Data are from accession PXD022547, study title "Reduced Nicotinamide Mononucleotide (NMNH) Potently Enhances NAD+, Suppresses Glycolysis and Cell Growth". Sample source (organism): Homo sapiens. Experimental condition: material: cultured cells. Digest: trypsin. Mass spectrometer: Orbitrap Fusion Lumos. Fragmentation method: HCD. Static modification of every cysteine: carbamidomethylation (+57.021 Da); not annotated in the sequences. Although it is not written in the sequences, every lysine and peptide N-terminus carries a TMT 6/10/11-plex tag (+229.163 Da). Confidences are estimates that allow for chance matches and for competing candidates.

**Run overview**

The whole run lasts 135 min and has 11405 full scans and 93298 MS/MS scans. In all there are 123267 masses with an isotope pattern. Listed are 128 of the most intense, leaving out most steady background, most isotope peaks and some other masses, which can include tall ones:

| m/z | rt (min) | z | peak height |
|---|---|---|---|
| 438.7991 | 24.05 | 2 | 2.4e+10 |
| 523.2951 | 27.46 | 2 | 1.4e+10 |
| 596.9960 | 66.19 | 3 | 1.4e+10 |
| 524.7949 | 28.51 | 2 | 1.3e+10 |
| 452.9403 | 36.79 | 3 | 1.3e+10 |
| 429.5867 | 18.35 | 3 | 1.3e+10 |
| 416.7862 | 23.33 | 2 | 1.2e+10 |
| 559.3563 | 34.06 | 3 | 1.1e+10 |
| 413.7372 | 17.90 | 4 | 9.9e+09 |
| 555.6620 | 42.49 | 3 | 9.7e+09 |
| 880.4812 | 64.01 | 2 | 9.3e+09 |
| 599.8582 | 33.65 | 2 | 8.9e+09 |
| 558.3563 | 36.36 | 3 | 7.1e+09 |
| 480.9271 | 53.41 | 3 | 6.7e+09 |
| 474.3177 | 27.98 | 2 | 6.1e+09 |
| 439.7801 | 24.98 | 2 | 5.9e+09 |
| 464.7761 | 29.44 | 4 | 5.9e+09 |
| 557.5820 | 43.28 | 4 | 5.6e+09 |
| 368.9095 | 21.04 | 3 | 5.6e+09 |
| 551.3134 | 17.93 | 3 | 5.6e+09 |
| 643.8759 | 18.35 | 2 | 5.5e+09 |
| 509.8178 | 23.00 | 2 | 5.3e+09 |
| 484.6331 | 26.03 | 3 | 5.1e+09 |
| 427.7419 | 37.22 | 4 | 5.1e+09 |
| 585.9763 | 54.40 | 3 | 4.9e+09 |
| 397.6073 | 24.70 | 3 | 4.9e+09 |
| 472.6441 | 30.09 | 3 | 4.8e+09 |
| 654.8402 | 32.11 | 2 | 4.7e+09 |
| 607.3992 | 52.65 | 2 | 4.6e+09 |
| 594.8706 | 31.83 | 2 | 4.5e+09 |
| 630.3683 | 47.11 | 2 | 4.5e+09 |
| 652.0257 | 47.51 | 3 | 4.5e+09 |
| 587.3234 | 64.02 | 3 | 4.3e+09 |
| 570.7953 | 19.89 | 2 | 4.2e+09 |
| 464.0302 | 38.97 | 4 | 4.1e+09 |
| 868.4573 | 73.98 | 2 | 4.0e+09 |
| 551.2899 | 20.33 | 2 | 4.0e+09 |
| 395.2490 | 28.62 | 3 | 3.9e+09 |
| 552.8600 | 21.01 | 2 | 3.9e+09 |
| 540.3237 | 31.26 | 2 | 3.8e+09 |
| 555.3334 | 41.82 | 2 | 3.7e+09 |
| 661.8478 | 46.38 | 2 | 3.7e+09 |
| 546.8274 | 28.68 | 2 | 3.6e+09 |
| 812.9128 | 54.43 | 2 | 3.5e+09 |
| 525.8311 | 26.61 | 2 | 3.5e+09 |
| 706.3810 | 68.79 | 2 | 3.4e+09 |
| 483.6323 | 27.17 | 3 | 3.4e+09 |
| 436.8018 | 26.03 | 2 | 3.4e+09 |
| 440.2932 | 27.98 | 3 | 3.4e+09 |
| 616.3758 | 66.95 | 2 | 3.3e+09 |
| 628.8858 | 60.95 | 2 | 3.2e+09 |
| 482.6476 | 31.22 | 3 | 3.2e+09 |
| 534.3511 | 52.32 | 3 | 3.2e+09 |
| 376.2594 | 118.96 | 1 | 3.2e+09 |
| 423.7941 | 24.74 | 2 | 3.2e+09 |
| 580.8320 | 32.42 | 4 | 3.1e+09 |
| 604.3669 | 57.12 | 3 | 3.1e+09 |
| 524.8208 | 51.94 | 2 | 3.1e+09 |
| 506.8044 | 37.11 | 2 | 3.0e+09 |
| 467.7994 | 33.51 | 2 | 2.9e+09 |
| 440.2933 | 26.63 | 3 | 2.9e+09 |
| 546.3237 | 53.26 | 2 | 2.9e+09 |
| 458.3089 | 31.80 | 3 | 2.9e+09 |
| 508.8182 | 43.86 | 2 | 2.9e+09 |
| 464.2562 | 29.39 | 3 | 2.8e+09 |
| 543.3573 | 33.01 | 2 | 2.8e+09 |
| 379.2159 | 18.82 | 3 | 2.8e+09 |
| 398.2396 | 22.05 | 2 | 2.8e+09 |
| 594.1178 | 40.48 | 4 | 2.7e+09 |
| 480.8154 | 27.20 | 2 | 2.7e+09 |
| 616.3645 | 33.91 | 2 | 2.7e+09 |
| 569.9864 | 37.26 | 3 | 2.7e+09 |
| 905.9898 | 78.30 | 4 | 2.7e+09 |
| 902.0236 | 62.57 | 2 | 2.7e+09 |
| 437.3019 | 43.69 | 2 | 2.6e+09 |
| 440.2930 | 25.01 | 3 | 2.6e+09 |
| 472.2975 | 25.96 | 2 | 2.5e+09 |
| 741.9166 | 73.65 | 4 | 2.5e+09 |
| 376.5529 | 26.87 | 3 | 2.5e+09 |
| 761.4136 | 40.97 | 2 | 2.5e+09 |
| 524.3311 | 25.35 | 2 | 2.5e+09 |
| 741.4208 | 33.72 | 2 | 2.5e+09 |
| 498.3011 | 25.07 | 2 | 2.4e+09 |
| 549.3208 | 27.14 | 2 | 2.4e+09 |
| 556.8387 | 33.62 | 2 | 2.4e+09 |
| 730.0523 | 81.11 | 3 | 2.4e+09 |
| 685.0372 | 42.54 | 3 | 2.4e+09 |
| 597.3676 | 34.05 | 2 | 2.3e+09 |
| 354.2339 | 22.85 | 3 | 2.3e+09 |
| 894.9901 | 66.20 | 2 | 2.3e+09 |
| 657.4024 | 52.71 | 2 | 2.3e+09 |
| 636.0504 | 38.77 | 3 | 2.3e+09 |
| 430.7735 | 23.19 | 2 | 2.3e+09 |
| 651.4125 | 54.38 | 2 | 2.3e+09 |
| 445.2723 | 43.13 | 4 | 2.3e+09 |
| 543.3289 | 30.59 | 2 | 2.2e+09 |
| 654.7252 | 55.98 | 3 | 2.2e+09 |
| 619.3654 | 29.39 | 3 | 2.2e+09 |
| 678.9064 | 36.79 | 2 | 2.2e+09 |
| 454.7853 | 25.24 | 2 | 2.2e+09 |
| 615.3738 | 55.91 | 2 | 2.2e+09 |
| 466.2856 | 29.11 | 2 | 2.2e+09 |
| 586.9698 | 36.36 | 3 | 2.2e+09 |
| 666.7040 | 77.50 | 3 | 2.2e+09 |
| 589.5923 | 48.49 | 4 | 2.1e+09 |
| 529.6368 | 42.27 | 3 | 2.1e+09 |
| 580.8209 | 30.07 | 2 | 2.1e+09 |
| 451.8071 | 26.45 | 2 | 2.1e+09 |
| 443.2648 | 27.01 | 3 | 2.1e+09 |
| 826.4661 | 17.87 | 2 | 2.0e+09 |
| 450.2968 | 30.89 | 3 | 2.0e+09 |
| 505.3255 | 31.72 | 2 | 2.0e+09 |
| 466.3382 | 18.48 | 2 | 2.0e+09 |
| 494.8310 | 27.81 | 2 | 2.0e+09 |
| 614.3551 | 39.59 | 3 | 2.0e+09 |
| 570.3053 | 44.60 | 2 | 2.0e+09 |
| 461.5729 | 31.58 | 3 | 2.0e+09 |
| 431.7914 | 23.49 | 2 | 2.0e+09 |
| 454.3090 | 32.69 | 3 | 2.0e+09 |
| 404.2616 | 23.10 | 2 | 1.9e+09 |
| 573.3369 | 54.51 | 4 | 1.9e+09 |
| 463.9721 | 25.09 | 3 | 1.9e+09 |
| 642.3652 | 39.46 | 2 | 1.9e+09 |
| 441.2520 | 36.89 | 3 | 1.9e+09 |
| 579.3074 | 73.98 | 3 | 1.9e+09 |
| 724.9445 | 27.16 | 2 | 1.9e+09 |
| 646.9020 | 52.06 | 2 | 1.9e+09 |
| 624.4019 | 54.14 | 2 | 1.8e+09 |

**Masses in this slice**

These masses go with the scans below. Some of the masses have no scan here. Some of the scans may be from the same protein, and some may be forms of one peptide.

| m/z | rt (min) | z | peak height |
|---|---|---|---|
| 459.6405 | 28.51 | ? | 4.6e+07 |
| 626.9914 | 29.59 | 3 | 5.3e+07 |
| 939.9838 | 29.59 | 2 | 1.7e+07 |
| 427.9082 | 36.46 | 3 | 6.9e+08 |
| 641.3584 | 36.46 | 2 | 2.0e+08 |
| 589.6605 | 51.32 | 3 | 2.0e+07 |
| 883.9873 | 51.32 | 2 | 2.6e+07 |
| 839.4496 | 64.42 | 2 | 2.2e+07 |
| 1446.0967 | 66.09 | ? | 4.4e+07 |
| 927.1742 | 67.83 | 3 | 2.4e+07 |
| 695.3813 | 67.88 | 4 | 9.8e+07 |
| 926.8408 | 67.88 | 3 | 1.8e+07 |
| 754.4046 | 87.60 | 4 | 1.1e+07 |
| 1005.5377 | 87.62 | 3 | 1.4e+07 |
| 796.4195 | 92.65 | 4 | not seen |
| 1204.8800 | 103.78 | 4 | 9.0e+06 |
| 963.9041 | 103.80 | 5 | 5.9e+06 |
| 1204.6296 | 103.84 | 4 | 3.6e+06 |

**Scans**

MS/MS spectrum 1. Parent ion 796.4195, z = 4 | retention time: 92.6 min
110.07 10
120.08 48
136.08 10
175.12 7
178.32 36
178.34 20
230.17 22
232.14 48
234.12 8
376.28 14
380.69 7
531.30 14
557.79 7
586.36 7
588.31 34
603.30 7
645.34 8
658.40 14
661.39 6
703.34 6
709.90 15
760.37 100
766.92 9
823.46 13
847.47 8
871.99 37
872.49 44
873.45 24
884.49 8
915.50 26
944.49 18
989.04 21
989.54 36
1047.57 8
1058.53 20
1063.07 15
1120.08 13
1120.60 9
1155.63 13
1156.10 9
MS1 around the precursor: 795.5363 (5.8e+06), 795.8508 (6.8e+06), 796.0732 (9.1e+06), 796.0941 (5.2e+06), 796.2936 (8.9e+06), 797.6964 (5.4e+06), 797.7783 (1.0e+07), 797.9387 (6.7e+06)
Call: ATENDIANFFSPLNPIRVHIDIGADGR at M+1
Posterior probability: 0.99
Could also be: n/a
Protein: Heterogeneous nuclear ribonucleoprotein H3 (HNRNPH3, P31942)
Fragment assignments: 175.12: y1; 232.14: y2; 588.31: y6; 703.34: y7; 709.90: y13^2+; 766.92: y14^2+; 823.46: y15^2+; 871.99: y16^2+; 915.50: y17^2+; 989.04: y18^2+; 531.30: b3; 645.34: b4; 760.37: b5; 873.45: b6; 944.49: b7; 1058.53: b8; 110.07: H immonium; 120.08: F immonium; 230.17: cleaved tag; 872.49: y16^2+ 13C; 989.54: y18^2+ 13C

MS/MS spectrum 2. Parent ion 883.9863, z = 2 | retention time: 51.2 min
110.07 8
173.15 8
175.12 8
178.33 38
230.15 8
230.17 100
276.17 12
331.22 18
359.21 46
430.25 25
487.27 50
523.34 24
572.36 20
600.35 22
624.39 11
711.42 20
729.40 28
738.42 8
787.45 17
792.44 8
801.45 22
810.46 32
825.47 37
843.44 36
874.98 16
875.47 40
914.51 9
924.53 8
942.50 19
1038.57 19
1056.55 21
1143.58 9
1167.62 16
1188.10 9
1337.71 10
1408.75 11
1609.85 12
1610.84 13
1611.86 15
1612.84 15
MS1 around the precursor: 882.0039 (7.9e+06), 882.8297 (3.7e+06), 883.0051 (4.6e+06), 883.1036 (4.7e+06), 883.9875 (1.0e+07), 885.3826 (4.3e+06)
Call: EAGIENVNSTKF
Posterior probability: 0.99
Could also be: n/a
Protein: ATP-binding cassette sub-family C member 2 (ABCC2, Q92887)
Fragment assignments: 523.34: y2; 624.39: y3; 711.42: y4; 825.47: y5; 924.53: y6; 1038.57: y7; 1167.62: y8; 1337.71: y10; 1408.75: y11; 359.21: b1; 430.25: b2; 487.27: b3; 600.35: b4; 729.40: b5; 843.44: b6; 942.50: b7; 1056.55: b8; 1143.58: b9; 801.45: b11^2+; 792.44: b11-H2O^2+; 331.22: a1; 572.36: a4; 914.51: a7; 874.98: prec-H2O^2+; 875.47: prec-NH3^2+; 230.17: cleaved tag

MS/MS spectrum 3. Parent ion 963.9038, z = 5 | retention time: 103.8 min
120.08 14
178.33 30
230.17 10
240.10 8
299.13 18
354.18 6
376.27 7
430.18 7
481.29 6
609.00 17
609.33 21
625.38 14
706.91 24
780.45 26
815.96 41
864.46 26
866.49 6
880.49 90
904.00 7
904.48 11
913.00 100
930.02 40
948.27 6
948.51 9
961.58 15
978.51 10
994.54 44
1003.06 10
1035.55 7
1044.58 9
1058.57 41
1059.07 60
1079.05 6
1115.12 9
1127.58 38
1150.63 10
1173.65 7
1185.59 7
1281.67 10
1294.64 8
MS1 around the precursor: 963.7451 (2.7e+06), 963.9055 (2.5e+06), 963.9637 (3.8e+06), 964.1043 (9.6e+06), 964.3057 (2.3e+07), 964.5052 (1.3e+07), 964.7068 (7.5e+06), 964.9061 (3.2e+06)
Call: LVLNRNPVNYFAEVEQIAFDPSNMPPGIEASPDKMLQGR
Posterior probability: 0.90
Could also be: n/a
Protein: Catalase (CAT, P04040)
Fragment assignments: 961.58: y6; 481.29: y6^2+; 1173.65: y8; 864.46: y14^2+; 913.00: y15^2+; 609.00: y15^3+; 978.51: y16^2+; 1035.55: y17^2+; 1079.05: y18^2+; 1127.58: y19^2+; 625.38: b9^2+; 706.91: b10^2+; 780.45: b11^2+; 815.96: b12^2+; 880.49: b13^2+; 930.02: b14^2+; 994.54: b15^2+; 1058.57: b16^2+; 1115.12: b17^2+; 1150.63: b18^2+; 1281.67: b20^2+; 904.00: y15-H2O^2+; 904.48: y15-NH3^2+; 299.13: internal PSN; 430.18: internal PSNM; 120.08: F immonium; 230.17: cleaved tag; 609.33: y15^3+ 13C; 1059.07: b16^2+ 13C

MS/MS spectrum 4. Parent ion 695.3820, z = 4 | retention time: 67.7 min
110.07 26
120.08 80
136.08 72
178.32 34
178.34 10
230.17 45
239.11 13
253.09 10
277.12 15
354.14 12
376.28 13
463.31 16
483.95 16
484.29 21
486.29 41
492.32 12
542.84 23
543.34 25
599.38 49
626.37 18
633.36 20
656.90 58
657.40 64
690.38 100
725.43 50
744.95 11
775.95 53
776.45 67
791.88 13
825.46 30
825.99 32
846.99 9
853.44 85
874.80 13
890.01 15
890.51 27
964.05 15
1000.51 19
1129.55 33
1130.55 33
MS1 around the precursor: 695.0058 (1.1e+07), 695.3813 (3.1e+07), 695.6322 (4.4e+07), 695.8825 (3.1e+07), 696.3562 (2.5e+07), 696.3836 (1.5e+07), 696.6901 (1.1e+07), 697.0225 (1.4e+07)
Call: GAGAFGYFEVTHDITKYSK
Posterior probability: 0.99
Could also be: n/a
Protein: Catalase (CAT, P04040)
Fragment assignments: 376.28: y1; 463.31: y2; 626.37: y3; 492.32: y4^2+; 542.84: y5^2+; 599.38: y6^2+; 656.90: y7^2+; 725.43: y8^2+; 483.95: y8^3+; 775.95: y9^2+; 890.01: y11^2+; 486.29: b4; 633.36: b5; 690.38: b6; 853.44: b7; 1000.51: b8; 1129.55: b9; 239.11: internal TH; 253.09: internal HD; 277.12: internal FE; 354.14: internal THD; 110.07: H immonium; 120.08: F immonium; 136.08: Y immonium; 230.17: cleaved tag; 484.29: y8^3+ 13C; 543.34: y5^2+ 13C; 657.40: y7^2+ 13C; 776.45: y9^2+ 13C; 890.51: y11^2+ 13C; 1130.55: b9 13C

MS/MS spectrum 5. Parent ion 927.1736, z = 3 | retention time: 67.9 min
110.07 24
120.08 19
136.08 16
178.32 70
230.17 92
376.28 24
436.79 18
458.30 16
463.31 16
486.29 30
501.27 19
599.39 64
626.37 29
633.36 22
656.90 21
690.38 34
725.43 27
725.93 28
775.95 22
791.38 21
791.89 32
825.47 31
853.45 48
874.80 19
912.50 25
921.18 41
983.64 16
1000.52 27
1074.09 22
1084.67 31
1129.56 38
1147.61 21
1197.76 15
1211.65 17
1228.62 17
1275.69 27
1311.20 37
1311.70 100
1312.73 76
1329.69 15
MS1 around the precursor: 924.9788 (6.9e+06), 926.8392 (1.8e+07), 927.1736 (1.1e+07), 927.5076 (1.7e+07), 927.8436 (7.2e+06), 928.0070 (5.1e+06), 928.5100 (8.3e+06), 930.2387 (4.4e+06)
Call: GAGAFGYFEVTHDITKYSK at M+1
Posterior probability: 0.99
Could also be: n/a
Protein: Catalase (CAT, P04040)
Fragment assignments: 376.28: y1; 463.31: y2; 626.37: y3; 983.64: y4; 1084.67: y5; 1197.76: y6; 599.39: y6^2+; 656.90: y7^2+; 725.43: y8^2+; 775.95: y9^2+; 486.29: b4; 633.36: b5; 690.38: b6; 853.45: b7; 1000.52: b8; 1129.56: b9; 1228.62: b10; 1329.69: b11; 791.38: b13^2+; 458.30: a4; 921.18: prec-NH3^3+; 110.07: H immonium; 120.08: F immonium; 136.08: Y immonium; 230.17: cleaved tag; 725.93: y8^2+ 13C; 791.89: b13^2+ 13C

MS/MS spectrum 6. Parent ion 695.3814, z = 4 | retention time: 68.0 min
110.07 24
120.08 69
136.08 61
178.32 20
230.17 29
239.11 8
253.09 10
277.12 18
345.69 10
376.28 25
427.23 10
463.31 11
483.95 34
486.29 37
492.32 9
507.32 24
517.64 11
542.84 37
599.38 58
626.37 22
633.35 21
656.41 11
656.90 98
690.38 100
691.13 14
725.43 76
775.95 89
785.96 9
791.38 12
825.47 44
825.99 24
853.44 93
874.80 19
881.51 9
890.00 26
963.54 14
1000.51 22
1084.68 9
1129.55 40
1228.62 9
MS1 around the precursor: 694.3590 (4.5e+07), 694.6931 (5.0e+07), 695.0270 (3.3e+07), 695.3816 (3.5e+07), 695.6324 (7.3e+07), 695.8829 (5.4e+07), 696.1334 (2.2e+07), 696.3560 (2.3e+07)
Same precursor as scan 4 and at about the same time. Shared peaks include scan 4's y4^2+, y5^2+, y6^2+, y7^2+, y8^2+, y8^3+, y9^2+ and y11^2+.
Call: GAGAFGYFEVTHDITKYSK
Posterior probability: 0.99
Could also be: n/a
Protein: Catalase (CAT, P04040)
Fragment assignments: 376.28: y1; 463.31: y2; 626.37: y3; 492.32: y4^2+; 1084.68: y5; 542.84: y5^2+; 599.38: y6^2+; 656.90: y7^2+; 725.43: y8^2+; 483.95: y8^3+; 775.95: y9^2+; 517.64: y9^3+; 890.00: y11^2+; 963.54: y12^2+; 486.29: b4; 633.35: b5; 690.38: b6; 853.44: b7; 1000.51: b8; 1129.55: b9; 1228.62: b10; 791.38: b13^2+; 691.13: prec-NH3^4+; 239.11: internal TH; 253.09: internal HD; 277.12: internal FE; 110.07: H immonium; 120.08: F immonium; 136.08: Y immonium; 230.17: cleaved tag

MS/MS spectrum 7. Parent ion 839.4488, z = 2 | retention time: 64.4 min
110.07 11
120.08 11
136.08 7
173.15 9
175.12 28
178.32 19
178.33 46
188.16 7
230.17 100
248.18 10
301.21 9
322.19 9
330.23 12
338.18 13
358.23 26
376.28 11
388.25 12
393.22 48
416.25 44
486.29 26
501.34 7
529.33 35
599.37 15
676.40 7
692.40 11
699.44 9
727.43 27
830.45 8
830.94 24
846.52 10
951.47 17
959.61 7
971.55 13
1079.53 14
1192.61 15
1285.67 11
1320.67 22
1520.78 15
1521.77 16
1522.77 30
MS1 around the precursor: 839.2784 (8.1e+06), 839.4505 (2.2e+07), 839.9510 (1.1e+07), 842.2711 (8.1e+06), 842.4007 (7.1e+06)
Call: QQLQLMAQDAFR
Posterior probability: 0.99
Could also be: n/a
Protein: Death domain-associated protein 6 (DAXX, Q9UER7)
Fragment assignments: 175.12: y1; 322.19: y2; 393.22: y3; 951.47: y8; 1079.53: y9; 1192.61: y10; 1320.67: y11; 358.23: b1; 486.29: b2; 599.37: b3; 727.43: b4; 971.55: b6; 1285.67: b9; 330.23: a1; 699.44: a4; 830.45: prec-H2O^2+; 830.94: prec-NH3^2+; 120.08: F immonium; 230.17: cleaved tag

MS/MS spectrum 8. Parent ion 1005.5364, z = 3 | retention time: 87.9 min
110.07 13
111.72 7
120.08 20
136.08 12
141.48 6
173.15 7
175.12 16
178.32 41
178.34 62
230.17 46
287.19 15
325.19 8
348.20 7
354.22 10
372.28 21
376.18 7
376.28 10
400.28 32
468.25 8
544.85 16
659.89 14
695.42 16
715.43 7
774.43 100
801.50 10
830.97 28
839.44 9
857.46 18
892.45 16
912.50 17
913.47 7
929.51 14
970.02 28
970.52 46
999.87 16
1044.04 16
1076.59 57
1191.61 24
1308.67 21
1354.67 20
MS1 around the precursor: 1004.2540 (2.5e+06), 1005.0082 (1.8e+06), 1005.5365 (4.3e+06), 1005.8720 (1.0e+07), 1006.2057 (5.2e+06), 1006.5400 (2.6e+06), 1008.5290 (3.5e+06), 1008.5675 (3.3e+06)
Call: GLPYKATENDIYN[Deamidated]FFSPLNPVR
Posterior probability: 0.99
Could also be: n/a
Protein: Heterogeneous nuclear ribonucleoprotein F (HNRNPF, P52597)
Fragment assignments: 175.12: y1; 695.42: y6; 929.51: y8; 1076.59: y9; 1191.61: y10; 1354.67: y11; 287.19: b1; 400.28: b2; 544.85: b6^2+; 659.89: b8^2+; 774.43: b10^2+; 830.97: b11^2+; 912.50: b12^2+; 970.02: b13^2+; 354.22: y3-NH3; 468.25: y4-NH3; 372.28: a2; 999.87: prec-NH3^3+; 325.19: internal PLN; 120.08: F immonium; 136.08: Y immonium; 230.17: cleaved tag; 970.52: b13^2+ 13C

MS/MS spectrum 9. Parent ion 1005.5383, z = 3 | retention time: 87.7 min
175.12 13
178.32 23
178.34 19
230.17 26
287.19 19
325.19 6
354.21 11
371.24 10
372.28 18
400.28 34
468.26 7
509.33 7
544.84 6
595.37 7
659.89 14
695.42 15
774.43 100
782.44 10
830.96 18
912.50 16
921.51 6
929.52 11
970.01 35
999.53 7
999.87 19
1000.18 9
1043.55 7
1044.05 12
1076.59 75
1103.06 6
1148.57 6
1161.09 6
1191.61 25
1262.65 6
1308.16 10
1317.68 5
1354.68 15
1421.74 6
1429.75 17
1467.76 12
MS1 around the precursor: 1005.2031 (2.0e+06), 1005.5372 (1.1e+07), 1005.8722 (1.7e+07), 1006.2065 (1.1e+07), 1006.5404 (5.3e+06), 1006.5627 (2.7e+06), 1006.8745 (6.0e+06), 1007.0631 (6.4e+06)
The same precursor as scan 8 and at about the same time. Shared peaks include scan 8's b12^2+, b13^2+, y1, y6, y8, y9, y10 and y11.
Call: GLPYKATENDIYN[Deamidated]FFSPLNPVR
Posterior probability: 0.99
Could also be: n/a
Protein: Heterogeneous nuclear ribonucleoprotein F (HNRNPF, P52597)
Fragment assignments: 175.12: y1; 371.24: y3; 695.42: y6; 782.44: y7; 929.52: y8; 1076.59: y9; 1191.61: y10; 1354.68: y11; 1467.76: y12; 1308.16: y20^2+; 287.19: b1; 400.28: b2; 509.33: b5^2+; 544.84: b6^2+; 595.37: b7^2+; 659.89: b8^2+; 774.43: b10^2+; 830.96: b11^2+; 912.50: b12^2+; 970.01: b13^2+; 1043.55: b14^2+; 354.21: y3-NH3; 468.26: y4-NH3; 372.28: a2; 999.53: prec-H2O^3+; 999.87: prec-NH3^3+; 325.19: internal PLN; 230.17: cleaved tag; 1044.05: b14^2+ 13C

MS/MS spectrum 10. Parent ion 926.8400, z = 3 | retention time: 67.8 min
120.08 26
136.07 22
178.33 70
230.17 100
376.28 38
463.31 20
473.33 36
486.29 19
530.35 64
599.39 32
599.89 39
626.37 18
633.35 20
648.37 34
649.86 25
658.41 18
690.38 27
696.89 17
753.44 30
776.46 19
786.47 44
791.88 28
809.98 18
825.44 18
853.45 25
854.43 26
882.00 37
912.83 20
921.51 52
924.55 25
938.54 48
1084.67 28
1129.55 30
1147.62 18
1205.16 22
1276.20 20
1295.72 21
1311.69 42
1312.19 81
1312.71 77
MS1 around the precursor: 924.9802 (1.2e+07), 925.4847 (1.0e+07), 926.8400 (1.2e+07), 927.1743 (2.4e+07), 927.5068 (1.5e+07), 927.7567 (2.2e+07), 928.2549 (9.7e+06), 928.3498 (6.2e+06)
The same neutral mass as scan 4, in a different charge state and at about the same time. Recurring here: scan 4's b5, b6, b7, b9, y1, y2, y3 and y6^2+.
Call: GAGAFGYFEVTHDITKYSK
Posterior probability: 0.99
Could also be: n/a
Protein: Catalase (CAT, P04040)
Fragment assignments: 376.28: y1; 463.31: y2; 626.37: y3; 1084.67: y5; 599.39: y6^2+; 486.29: b4; 633.35: b5; 690.38: b6; 853.45: b7; 1129.55: b9; 825.44: a7; 120.08: F immonium; 136.07: Y immonium; 230.17: cleaved tag; 599.89: y6^2+ 13C

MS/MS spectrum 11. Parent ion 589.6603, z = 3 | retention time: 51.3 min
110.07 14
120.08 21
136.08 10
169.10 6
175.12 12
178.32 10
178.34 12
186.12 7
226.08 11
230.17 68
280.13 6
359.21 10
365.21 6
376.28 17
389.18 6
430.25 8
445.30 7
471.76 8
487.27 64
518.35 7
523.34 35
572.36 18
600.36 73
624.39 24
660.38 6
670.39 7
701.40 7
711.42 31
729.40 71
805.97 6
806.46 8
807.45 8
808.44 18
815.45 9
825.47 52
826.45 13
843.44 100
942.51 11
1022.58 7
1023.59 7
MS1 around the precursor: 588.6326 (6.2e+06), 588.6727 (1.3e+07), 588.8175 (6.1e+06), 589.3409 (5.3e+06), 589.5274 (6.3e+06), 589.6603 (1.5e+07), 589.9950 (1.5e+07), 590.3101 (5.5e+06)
The same neutral mass as scan 2, in a different charge state and at about the same time. Shared peaks include scan 2's b4, b5, b6, b7, y2, y3, y4 and y5.
Call: EAGIENVNSTKF
Posterior probability: 0.99
Could also be: n/a
Protein: ATP-binding cassette sub-family C member 2 (ABCC2, Q92887)
Fragment assignments: 523.34: y2; 624.39: y3; 711.42: y4; 825.47: y5; 359.21: b1; 430.25: b2; 487.27: b3; 600.36: b4; 729.40: b5; 843.44: b6; 942.51: b7; 807.45: y5-H2O; 808.44: y5-NH3; 572.36: a4; 701.40: a5; 815.45: a6; 120.08: F immonium; 230.17: cleaved tag

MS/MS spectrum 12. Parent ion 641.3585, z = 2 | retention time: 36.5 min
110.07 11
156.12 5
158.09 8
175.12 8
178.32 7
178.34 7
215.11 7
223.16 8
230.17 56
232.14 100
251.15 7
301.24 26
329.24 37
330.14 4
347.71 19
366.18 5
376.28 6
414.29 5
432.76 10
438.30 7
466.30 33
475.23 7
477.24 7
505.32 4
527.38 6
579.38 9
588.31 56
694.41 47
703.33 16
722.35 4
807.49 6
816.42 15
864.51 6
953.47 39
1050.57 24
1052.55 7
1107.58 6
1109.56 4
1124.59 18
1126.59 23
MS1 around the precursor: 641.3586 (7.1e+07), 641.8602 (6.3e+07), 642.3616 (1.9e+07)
Call: VHIDIGADGR
Posterior probability: 0.99
Could also be: n/a
Protein: Heterogeneous nuclear ribonucleoprotein H3 (HNRNPH3, P31942)
Fragment assignments: 175.12: y1; 232.14: y2; 475.23: y5; 588.31: y6; 703.33: y7; 816.42: y8; 953.47: y9; 477.24: y9^2+; 329.24: b1; 466.30: b2; 579.38: b3; 694.41: b4; 807.49: b5; 864.51: b6; 432.76: b6^2+; 1050.57: b8; 1107.58: b9; 158.09: y1-NH3; 215.11: y2-NH3; 330.14: y3-NH3; 301.24: a1; 438.30: a2; 223.16: internal HI-CO; 251.15: internal HI; 366.18: internal HID; 110.07: H immonium; 230.17: cleaved tag

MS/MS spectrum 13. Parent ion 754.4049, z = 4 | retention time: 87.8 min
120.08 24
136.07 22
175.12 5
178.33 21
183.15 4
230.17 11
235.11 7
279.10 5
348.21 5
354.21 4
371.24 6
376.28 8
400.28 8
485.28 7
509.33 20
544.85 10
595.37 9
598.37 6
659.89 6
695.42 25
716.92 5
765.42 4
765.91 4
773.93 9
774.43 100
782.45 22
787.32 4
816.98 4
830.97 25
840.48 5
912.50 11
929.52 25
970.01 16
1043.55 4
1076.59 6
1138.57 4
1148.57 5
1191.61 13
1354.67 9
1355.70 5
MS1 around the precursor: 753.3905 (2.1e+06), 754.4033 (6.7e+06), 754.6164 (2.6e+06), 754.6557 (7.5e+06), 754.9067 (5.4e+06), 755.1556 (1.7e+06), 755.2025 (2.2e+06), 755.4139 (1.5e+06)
The same neutral mass as scan 9, at another charge and at about the same time. Shared peaks include scan 9's y1, y3, y6, y7, y8, y9, y10 and y11.
Call: GLPYKATENDIYN[Deamidated]FFSPLNPVR
Posterior probability: 0.99
Could also be: n/a
Protein: Heterogeneous nuclear ribonucleoprotein F (HNRNPF, P52597)
Fragment assignments: 175.12: y1; 371.24: y3; 485.28: y4; 598.37: y5; 695.42: y6; 348.21: y6^2+; 782.45: y7; 929.52: y8; 1076.59: y9; 1191.61: y10; 1354.67: y11; 400.28: b2; 509.33: b5^2+; 544.85: b6^2+; 595.37: b7^2+; 659.89: b8^2+; 716.92: b9^2+; 774.43: b10^2+; 830.97: b11^2+; 912.50: b12^2+; 970.01: b13^2+; 1043.55: b14^2+; 354.21: y3-NH3; 765.42: y7-NH3; 1355.70: y21-H2O^2+; 765.91: b10-NH3^2+; 235.11: internal FS; 279.10: internal YN[Deamidated]; 120.08: F immonium; 136.07: Y immonium; 230.17: cleaved tag

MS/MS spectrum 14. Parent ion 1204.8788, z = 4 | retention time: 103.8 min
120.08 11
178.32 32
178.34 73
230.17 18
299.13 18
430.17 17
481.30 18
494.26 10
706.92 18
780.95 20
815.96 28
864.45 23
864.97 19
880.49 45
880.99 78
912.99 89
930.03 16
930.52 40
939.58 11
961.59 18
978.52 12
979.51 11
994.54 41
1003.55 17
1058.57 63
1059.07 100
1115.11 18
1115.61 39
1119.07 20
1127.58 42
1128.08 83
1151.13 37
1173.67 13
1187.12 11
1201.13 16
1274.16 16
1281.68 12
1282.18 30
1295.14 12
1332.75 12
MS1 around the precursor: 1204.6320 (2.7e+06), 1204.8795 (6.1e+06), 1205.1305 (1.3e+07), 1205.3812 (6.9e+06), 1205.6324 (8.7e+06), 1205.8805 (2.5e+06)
Call: LVLNRNPVNYFAEVEQIAFDPSNMPPGIEASPDKMLQGR at M+1
Posterior probability: 0.85
Could also be: n/a
Protein: Catalase (CAT, P04040)
Fragment assignments: 961.59: y6; 481.30: y6^2+; 1173.67: y8; 912.99: y15^2+; 978.52: y16^2+; 1127.58: y19^2+; 939.58: b6; 706.92: b10^2+; 815.96: b12^2+; 880.49: b13^2+; 930.03: b14^2+; 994.54: b15^2+; 1058.57: b16^2+; 1115.11: b17^2+; 1281.68: b20^2+; 1119.07: y19-NH3^2+; 299.13: internal PSN; 430.17: internal PSNM; 494.26: internal PPGIE; 120.08: F immonium; 230.17: cleaved tag; 880.99: b13^2+ 13C; 1059.07: b16^2+ 13C; 1115.61: b17^2+ 13C; 1128.08: y19^2+ 13C; 1282.18: b20^2+ 13C

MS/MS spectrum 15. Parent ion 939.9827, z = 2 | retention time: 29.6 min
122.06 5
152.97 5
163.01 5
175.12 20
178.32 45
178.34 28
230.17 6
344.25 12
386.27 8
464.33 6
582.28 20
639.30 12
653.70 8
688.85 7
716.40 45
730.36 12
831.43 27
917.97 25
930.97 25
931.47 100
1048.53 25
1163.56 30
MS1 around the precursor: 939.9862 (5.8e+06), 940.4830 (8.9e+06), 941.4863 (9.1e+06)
Call: RFNTANDDNVTQVR
Posterior probability: 0.90
Could also be: n/a
Protein: Catalase (CAT, P04040)
Fragment assignments: 175.12: y1; 716.40: y6; 831.43: y7; 386.27: b1; 1048.53: b7; 1163.56: b8; 582.28: b8^2+; 639.30: b9^2+; 688.85: b10^2+; 730.36: b11-H2O^2+; 930.97: prec-H2O^2+; 931.47: prec-NH3^2+; 230.17: cleaved tag

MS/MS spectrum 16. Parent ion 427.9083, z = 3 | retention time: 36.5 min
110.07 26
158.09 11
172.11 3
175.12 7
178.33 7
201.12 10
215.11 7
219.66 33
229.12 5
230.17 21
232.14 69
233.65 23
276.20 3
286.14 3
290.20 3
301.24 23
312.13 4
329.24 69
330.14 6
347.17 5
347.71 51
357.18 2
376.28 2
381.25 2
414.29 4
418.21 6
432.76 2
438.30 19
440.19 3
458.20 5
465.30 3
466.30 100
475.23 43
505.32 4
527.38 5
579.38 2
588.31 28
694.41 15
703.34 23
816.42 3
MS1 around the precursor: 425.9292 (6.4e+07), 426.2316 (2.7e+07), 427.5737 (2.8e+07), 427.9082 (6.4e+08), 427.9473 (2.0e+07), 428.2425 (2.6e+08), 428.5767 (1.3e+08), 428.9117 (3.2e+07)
The same neutral mass as scan 12, at another charge and at about the same time. The peaks in common include that scan's b4, b6^2+, y1, y2, y5, y6, y7 and y8.
Call: VHIDIGADGR
Posterior probability: 0.99
Could also be: n/a
Protein: Heterogeneous nuclear ribonucleoprotein H3 (HNRNPH3, P31942)
Fragment assignments: 175.12: y1; 232.14: y2; 347.17: y3; 418.21: y4; 475.23: y5; 588.31: y6; 703.34: y7; 816.42: y8; 329.24: b1; 466.30: b2; 233.65: b2^2+; 579.38: b3; 290.20: b3^2+; 694.41: b4; 347.71: b4^2+; 432.76: b6^2+; 158.09: y1-NH3; 215.11: y2-NH3; 330.14: y3-NH3; 458.20: y5-NH3; 301.24: a1; 438.30: a2; 201.12: internal ID-CO; 229.12: internal ID; 286.14: internal DIG; 357.18: internal DIGA; 110.07: H immonium; 230.17: cleaved tag

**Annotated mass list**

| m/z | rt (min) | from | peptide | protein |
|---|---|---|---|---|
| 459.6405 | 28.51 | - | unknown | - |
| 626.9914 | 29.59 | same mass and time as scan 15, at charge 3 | RFNTANDDNVTQVR | CAT |
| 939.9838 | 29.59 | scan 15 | RFNTANDDNVTQVR | CAT |
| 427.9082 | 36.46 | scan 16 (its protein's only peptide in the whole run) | VHIDIGADGR | HNRNPH3 (rests on one peptide) |
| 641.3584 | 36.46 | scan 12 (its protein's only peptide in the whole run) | VHIDIGADGR | HNRNPH3 (rests on one peptide) |
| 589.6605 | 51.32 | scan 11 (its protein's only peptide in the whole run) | EAGIENVNSTKF | ABCC2 (rests on one peptide) |
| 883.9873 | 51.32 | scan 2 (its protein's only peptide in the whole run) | EAGIENVNSTKF | ABCC2 (rests on one peptide) |
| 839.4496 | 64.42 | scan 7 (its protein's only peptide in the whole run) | QQLQLMAQDAFR | DAXX (rests on one peptide) |
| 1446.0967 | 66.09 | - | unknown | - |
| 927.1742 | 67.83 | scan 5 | GAGAFGYFEVTHDITKYSK at M+1 | CAT |
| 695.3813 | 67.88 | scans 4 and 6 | GAGAFGYFEVTHDITKYSK | CAT |
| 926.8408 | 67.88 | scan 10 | GAGAFGYFEVTHDITKYSK | CAT |
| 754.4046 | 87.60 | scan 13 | GLPYKATENDIYN[Deamidated]FFSPLNPVR | HNRNPF |
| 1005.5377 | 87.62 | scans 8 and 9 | GLPYKATENDIYN[Deamidated]FFSPLNPVR | HNRNPF |
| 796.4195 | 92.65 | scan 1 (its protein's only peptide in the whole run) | ATENDIANFFSPLNPIRVHIDIGADGR at M+1 | HNRNPH3 (rests on one peptide) |
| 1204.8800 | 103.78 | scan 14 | LVLNRNPVNYFAEVEQIAFDPSNMPPGIEASPDKMLQGR at M+1 | CAT |
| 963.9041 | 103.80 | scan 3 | LVLNRNPVNYFAEVEQIAFDPSNMPPGIEASPDKMLQGR | CAT |
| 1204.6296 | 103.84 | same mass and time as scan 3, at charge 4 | LVLNRNPVNYFAEVEQIAFDPSNMPPGIEASPDKMLQGR | CAT |

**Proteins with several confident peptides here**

- Scans 1, 12 and 16: 2 peptides of Heterogeneous nuclear ribonucleoprotein H3 (HNRNPH3, P31942). These scans cover residues 206-232 of its 346 residues.
- Scans 3, 4, 5, 6, 10, 14 and 15: 3 peptides of Catalase (CAT, P04040). These scans cover residues 78-96, 316-354 and 431-444 of its 527 residues.